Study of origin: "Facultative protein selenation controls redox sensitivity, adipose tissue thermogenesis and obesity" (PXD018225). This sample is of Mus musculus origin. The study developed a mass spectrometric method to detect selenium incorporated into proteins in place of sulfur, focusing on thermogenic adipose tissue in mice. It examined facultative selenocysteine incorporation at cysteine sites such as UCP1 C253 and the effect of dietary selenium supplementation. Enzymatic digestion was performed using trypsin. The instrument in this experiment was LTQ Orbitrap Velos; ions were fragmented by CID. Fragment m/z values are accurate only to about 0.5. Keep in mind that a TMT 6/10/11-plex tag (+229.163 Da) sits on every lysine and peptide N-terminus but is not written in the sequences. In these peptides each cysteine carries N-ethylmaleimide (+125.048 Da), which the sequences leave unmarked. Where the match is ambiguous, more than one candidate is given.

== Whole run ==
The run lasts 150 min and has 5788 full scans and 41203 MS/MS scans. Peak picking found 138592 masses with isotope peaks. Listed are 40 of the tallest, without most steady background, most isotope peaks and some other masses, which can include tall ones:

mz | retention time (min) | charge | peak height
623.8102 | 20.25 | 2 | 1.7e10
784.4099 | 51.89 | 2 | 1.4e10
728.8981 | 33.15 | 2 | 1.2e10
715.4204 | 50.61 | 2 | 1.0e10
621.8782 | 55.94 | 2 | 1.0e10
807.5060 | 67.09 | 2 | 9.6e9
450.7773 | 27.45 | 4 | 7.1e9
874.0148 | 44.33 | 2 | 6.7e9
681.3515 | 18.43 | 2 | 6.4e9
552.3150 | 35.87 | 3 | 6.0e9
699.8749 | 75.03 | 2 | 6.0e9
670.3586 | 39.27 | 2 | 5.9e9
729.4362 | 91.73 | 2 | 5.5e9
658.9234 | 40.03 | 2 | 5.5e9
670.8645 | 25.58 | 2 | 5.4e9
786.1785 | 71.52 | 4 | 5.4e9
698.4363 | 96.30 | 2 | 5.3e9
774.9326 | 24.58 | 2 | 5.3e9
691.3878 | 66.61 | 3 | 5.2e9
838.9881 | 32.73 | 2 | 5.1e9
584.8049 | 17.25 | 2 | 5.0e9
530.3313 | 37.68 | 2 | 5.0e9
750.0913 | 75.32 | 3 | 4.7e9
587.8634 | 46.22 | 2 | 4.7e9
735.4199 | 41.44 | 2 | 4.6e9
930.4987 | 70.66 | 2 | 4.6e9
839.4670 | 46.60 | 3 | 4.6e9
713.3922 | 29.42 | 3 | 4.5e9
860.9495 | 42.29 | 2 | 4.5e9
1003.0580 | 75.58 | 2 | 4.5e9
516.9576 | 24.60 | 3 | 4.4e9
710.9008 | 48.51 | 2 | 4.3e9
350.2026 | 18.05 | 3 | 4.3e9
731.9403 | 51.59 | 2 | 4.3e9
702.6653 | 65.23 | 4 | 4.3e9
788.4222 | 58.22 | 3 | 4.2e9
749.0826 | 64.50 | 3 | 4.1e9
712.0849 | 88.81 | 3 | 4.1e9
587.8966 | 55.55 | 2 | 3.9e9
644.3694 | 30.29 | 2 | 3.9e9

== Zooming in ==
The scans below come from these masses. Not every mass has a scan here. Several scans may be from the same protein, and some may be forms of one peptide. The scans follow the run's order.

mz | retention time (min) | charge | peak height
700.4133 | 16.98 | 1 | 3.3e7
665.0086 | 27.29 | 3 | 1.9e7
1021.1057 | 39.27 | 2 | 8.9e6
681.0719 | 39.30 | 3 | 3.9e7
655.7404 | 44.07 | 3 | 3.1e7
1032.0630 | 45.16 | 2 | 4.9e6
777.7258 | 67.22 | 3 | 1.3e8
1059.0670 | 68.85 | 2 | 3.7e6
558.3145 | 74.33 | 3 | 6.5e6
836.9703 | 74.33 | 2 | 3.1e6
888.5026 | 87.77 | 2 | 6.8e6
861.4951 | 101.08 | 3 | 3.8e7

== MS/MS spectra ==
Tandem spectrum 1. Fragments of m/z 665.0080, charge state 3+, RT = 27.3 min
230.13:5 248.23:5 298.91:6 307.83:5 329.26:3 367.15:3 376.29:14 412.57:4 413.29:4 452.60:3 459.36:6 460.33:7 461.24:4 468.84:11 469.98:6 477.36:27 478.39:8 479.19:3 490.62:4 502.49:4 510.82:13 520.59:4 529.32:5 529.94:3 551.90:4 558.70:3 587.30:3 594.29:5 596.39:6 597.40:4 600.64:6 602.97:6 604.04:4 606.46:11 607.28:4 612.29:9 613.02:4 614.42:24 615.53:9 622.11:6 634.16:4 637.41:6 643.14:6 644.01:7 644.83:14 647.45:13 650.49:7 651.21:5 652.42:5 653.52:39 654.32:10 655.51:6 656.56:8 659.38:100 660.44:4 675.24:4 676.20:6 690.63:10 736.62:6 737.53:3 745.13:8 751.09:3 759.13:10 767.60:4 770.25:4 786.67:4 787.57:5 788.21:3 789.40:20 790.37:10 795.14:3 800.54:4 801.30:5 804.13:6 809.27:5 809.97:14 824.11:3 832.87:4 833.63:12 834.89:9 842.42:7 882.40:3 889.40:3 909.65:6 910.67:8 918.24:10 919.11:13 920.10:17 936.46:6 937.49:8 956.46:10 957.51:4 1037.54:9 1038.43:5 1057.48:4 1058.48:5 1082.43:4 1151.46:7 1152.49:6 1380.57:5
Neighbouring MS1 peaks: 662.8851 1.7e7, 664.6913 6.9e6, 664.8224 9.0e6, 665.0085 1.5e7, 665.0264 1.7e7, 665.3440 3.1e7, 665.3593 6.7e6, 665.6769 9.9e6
Peptide call: VMSQNFTNCHTK
Confidence in the match: 99%
Runners-up: -
Source protein: Ras GTPase-activating protein-binding protein 1 (G3bp1, P97855)
Peaks accounted for:
b1: 329.26
y1: 376.29
y2-H2O: 459.36
b6++: 468.84
y2: 477.36
y2 13C: 478.39
y3-H2O: 596.39
y7++: 602.97
y3: 614.42
y3 13C: 615.53
a4: 647.45
precursor-H2O+++: 659.38
b9++: 690.63
b10++: 759.13
b5: 789.40
b5 13C: 790.37
y11++: 832.87
y4: 842.42
b6: 936.46
y5: 956.46
y5 13C: 957.51
b7: 1037.54
b7 13C: 1038.43
y6: 1057.48

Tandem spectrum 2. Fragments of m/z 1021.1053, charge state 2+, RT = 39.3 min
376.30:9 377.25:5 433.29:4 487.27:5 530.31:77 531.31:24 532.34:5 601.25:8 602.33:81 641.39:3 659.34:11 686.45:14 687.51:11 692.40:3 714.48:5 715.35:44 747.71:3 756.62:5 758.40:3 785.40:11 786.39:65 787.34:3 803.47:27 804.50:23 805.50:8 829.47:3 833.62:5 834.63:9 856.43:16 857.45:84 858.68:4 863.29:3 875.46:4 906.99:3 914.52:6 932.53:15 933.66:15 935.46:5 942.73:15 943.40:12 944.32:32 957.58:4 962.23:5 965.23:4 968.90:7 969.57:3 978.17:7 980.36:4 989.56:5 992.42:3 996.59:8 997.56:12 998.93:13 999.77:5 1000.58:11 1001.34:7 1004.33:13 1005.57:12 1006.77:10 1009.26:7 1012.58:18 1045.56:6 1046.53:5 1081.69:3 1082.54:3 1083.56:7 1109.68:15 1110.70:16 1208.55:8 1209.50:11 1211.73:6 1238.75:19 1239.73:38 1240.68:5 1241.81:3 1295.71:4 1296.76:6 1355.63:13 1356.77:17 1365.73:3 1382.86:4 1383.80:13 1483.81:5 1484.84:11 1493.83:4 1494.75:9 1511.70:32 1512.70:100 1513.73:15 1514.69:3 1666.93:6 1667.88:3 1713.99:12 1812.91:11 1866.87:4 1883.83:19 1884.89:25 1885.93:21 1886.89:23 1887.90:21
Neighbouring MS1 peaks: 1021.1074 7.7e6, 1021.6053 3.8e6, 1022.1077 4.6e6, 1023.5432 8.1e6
Peptide call: VKFYIEGSEPGK
Confidence in the match: 99%
Runners-up: -
Source protein: Mitochondrial import inner membrane translocase subunit Tim21 (Timm21, Q8CCM6)
Peaks accounted for:
y1: 376.30
y2: 433.29
y3: 530.31
y3 13C: 531.31
y4-H2O: 641.39
y4: 659.34
b2: 686.45
y6-H2O: 785.40
y6-NH3: 786.39
y6-NH3 13C: 787.34
y6: 803.47
b3: 833.62
y11++: 857.45
y7-H2O: 914.52
y7: 932.53
b4: 996.59
y8: 1045.56
y8 13C: 1046.53
a5: 1081.69
b5: 1109.68
y9: 1208.55
b6: 1238.75
b7: 1295.71
y10: 1355.63
b8-NH3: 1365.73
b8: 1382.86
a9: 1483.81
b9-H2O: 1493.83
b9-NH3: 1494.75
b9: 1511.70

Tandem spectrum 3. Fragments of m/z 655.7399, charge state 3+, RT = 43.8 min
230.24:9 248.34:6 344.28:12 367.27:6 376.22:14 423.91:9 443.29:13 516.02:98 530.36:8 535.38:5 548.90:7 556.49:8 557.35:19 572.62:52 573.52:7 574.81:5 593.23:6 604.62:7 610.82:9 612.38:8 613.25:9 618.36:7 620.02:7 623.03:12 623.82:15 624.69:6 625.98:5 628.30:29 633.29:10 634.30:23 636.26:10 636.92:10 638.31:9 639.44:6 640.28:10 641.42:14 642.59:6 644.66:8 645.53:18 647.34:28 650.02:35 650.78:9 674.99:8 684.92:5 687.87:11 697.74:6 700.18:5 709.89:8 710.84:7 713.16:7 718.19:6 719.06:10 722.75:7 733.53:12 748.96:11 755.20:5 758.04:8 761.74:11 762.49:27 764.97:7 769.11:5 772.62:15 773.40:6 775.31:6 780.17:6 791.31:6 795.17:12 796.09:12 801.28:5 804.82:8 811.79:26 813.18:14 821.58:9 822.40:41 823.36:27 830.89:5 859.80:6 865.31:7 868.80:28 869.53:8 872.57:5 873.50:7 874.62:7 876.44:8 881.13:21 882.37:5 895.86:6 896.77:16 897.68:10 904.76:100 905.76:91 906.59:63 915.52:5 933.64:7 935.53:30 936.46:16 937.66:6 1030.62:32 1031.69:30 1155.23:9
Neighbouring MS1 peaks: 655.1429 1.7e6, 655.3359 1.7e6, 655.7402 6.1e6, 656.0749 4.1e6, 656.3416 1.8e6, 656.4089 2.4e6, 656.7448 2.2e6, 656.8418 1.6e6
Peptide call: NVSYEIPSLKK
Confidence in the match: 99%
Runners-up: -
Source protein: CDK5 regulatory subunit-associated protein 3 (Cdk5rap3, Q99LM2)
Peaks accounted for:
b1: 344.28
y1: 376.22
y3++: 423.91
b2: 443.29
y5++: 516.02
b3: 530.36
y6++: 572.62
y7++: 636.92
precursor-H2O+++: 650.02
y2: 733.53
y10++: 811.79
b5: 822.40
b5 13C: 823.36
y4: 933.64
b6: 935.53
b6 13C: 936.46
y5: 1030.62

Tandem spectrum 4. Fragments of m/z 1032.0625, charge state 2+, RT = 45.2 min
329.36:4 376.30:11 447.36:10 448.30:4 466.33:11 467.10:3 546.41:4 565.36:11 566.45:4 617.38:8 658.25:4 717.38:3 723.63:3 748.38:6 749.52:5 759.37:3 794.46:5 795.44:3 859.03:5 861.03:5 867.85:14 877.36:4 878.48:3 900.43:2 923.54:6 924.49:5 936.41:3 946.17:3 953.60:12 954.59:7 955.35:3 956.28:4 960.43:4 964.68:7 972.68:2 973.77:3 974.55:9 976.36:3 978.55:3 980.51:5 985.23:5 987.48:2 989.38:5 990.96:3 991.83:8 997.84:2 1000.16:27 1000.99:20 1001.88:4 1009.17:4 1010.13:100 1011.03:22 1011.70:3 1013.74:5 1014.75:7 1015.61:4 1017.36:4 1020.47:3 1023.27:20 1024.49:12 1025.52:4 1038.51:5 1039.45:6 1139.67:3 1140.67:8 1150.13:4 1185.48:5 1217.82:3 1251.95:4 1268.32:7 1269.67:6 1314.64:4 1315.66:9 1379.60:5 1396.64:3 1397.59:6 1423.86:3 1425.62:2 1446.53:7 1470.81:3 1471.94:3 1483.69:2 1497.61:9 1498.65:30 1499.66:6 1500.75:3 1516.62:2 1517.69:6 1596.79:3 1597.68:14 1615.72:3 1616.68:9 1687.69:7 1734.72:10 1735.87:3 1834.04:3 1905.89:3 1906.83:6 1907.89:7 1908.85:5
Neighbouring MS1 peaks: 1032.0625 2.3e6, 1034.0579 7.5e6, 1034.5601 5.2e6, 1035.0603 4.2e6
Peptide call: VHVTQEDFEMAVAK at M+1
Confidence in the match: 98%
Runners-up: -
Source protein: 26S proteasome regulatory subunit 8 (Psmc5, P62196)
Peaks accounted for:
b1: 329.36
y1: 376.30
y2: 447.36
b2: 466.33
y3: 546.41
b3: 565.36
b3 13C: 566.45
y4: 617.38
y5: 748.38
b5: 794.46
b5 13C: 795.44
y13++: 867.85
y6: 877.36
y6 13C: 878.48
b6: 923.54
b7-H2O: 1020.47
b7: 1038.51
y8: 1139.67
b9: 1314.64
y10-NH3: 1379.60
y10: 1396.64
y11: 1497.61
b11-H2O: 1498.65
y12: 1596.79
b12-H2O: 1597.68
b12: 1615.72

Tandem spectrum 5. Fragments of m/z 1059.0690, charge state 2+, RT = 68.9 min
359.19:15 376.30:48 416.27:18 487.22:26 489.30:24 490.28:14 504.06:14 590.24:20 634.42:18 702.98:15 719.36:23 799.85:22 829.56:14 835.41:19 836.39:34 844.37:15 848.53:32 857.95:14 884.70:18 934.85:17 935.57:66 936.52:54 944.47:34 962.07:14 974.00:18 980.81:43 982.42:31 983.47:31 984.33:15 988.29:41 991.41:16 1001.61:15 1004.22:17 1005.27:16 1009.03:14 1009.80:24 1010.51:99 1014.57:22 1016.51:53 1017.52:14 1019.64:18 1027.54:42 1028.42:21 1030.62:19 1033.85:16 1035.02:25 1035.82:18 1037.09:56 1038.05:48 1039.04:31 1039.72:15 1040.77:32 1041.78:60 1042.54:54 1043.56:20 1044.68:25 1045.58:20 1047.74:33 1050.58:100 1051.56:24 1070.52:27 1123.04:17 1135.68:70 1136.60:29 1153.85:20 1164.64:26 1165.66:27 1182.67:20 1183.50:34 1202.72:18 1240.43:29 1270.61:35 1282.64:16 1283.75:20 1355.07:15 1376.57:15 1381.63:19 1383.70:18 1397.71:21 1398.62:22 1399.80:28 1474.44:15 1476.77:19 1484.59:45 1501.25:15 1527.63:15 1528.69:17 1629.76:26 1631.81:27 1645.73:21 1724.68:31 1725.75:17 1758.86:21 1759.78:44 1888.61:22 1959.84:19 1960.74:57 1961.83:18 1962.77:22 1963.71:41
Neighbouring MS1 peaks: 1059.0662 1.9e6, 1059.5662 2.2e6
Peptide call: EGAFSNFSISEETIK
Confidence in the match: 99%
Runners-up: -
Source protein: ATP-dependent RNA helicase DDX50 (Ddx50, Q99MJ9)
Peaks accounted for:
b1: 359.19
y1: 376.30
b2: 416.27
b3: 487.22
y2: 489.30
y3: 590.24
b4: 634.42
y4: 719.36
b6: 835.41
y5: 848.53
y6: 935.57
b7: 982.42
y7-H2O: 1030.62
y8: 1135.68
y8 13C: 1136.60
b9-H2O: 1164.64
b9-NH3: 1165.66
b9: 1182.67
y9: 1282.64
b11-NH3: 1381.63
b11: 1398.62
b12: 1527.63
b12 13C: 1528.69
y14: 1758.86

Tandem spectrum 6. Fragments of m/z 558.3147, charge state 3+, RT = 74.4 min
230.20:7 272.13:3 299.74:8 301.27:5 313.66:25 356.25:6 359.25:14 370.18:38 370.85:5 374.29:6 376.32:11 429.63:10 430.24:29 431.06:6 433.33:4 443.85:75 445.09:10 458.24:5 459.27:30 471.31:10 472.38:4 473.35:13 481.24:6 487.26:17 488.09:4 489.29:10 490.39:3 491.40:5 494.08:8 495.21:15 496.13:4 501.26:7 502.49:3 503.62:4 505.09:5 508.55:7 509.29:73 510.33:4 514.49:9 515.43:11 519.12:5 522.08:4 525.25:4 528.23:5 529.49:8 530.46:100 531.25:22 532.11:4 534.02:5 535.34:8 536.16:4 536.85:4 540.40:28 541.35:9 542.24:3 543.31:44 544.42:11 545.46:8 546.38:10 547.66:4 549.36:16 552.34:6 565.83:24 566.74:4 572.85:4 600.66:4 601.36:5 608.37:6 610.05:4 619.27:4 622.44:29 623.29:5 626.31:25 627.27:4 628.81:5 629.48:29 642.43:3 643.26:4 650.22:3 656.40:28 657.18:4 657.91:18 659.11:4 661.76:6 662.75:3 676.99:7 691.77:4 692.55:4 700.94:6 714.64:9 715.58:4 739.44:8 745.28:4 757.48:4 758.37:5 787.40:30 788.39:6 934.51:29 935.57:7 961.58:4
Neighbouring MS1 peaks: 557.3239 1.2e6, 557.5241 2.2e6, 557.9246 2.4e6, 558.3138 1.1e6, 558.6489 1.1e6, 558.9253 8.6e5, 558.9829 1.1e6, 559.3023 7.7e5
Peptide call: MQHLFMILASPR
Confidence in the match: 99%
Runners-up: -
Source protein: CDK5 regulatory subunit-associated protein 3 (Cdk5rap3, Q99LM2)
Peaks accounted for:
b3++: 313.66
y3: 359.25
b4++: 370.18
y4: 430.24
y4 13C: 431.06
b5++: 443.85
b2-H2O: 471.31
b2: 489.29
b2 13C: 490.39
b6++: 509.29
y9-H2O++: 515.43
y5: 543.31
y5 13C: 544.42
b7++: 565.83
b8++: 622.44
b3: 626.31
b3 13C: 627.27
y6: 656.40
b9++: 657.91
b4: 739.44
y7: 787.40
y7 13C: 788.39
y8: 934.51
y8 13C: 935.57

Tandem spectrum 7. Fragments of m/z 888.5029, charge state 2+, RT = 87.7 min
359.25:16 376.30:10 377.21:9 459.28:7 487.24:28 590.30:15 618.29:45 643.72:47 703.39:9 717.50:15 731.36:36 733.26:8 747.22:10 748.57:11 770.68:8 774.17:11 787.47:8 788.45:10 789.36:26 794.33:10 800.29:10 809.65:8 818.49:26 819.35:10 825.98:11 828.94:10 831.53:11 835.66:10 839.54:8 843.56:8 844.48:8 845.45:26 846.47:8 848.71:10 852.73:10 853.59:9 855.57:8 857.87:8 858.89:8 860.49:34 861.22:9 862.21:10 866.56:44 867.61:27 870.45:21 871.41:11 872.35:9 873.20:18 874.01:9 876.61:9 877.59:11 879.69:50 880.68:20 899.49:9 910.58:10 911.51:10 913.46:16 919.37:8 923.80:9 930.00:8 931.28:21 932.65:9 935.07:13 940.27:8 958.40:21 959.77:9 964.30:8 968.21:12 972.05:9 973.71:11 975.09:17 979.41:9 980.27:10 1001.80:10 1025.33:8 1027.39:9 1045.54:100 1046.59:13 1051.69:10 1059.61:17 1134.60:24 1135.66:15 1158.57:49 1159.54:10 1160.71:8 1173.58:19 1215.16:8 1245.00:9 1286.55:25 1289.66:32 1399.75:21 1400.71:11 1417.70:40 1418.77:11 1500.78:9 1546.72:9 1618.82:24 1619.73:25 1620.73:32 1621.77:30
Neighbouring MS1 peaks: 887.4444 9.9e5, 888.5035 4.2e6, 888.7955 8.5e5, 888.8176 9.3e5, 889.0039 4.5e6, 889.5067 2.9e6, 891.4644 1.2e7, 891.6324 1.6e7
Peptide call: EQMISLQNLLTTR
Confidence in the match: 99%
Runners-up: -
Source protein: U3 small nucleolar RNA-associated protein 14 homolog A (Utp14a, Q640M1)
Peaks accounted for:
b1 or y6++: 359.25
a2: 459.28
b2: 487.24
a3: 590.30
b3: 618.29
a4: 703.39
y6: 717.50
b4: 731.36
b5-H2O: 800.29
b5: 818.49
b5 13C: 819.35
y7: 845.45
y7 13C: 846.47
precursor-H2O++: 879.69
b6-H2O: 913.46
y8: 958.40
y9: 1045.54
y9 13C: 1046.59
b7: 1059.61
y10: 1158.57
y10 13C: 1159.54
b8: 1173.58
b9: 1286.55
y11: 1289.66
b10: 1399.75
y12: 1417.70
y12 13C: 1418.77
b11: 1500.78

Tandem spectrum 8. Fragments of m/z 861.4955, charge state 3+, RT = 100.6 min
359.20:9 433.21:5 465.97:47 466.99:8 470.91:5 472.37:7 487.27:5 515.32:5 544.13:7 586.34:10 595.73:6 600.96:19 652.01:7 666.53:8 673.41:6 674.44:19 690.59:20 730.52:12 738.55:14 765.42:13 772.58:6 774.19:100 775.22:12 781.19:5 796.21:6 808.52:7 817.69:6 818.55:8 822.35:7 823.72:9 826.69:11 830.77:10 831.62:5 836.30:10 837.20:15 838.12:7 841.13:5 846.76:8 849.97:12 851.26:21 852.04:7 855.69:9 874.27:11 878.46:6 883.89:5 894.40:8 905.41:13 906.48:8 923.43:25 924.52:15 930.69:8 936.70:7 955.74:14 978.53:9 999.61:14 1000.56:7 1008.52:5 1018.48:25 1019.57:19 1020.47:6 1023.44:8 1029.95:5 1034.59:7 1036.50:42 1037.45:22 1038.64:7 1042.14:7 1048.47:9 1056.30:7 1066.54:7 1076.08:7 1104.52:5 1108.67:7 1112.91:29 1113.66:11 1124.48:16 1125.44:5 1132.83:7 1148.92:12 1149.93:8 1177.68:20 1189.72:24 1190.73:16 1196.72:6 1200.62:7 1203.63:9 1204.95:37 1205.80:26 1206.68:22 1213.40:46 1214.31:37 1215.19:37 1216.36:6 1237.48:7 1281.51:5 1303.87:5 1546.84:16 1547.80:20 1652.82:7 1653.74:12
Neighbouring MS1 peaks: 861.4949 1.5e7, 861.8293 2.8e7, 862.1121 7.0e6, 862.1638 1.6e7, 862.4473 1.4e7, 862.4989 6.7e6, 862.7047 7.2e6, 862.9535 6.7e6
Peptide call: ELNSYSIPFLGSDISVVKR
Confidence in the match: 99%
Runners-up: -
Source protein: Saccharopine dehydrogenase-like oxidoreductase (Sccpdh, Q8R127)
Peaks accounted for:
b1: 359.20
y6++: 465.97
b2: 472.37
y2-NH3: 515.32
b3: 586.34
y10++: 652.01
y16+++: 666.53
b4: 673.41
y4: 730.52
y12++: 774.19
y13++: 830.77
b5: 836.30
precursor-H2O+++: 855.69
y14++: 874.27
b6-H2O: 905.41
b6-H2O 13C: 906.48
b6: 923.43
b6 13C: 924.52
y6: 930.69
y15++: 955.74
b7-H2O: 1018.48
b7-H2O 13C: 1019.57
b7: 1036.50
b7 13C: 1037.45
y17++: 1056.30
y18++: 1112.91
y8: 1132.83
y9: 1189.72
y9 13C: 1190.73
b18++: 1204.95
y12: 1546.84
b13: 1652.82

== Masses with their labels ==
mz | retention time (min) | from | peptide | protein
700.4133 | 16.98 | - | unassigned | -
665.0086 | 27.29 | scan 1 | VMSQNFTNCHTK | G3bp1
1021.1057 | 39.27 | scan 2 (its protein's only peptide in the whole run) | VKFYIEGSEPGK | Timm21 (rests on one peptide)
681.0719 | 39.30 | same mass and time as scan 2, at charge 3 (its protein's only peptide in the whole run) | VKFYIEGSEPGK | Timm21 (rests on one peptide)
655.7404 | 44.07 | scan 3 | NVSYEIPSLKK | Cdk5rap3
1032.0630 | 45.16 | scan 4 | VHVTQEDFEMAVAK at M+1 | Psmc5
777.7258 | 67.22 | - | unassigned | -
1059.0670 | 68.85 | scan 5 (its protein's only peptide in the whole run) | EGAFSNFSISEETIK | Ddx50 (rests on one peptide)
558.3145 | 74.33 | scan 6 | MQHLFMILASPR | Cdk5rap3
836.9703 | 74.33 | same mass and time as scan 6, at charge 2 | MQHLFMILASPR | Cdk5rap3
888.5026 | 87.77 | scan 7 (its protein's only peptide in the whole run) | EQMISLQNLLTTR | Utp14a (rests on one peptide)
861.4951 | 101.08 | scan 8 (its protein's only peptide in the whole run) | ELNSYSIPFLGSDISVVKR | Sccpdh (rests on one peptide)

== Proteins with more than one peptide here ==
- Scans 3 and 6: 2 peptides of CDK5 regulatory subunit-associated protein 3 (Cdk5rap3, Q99LM2). These scans cover residues 121-131 and 414-425 of its 503 residues.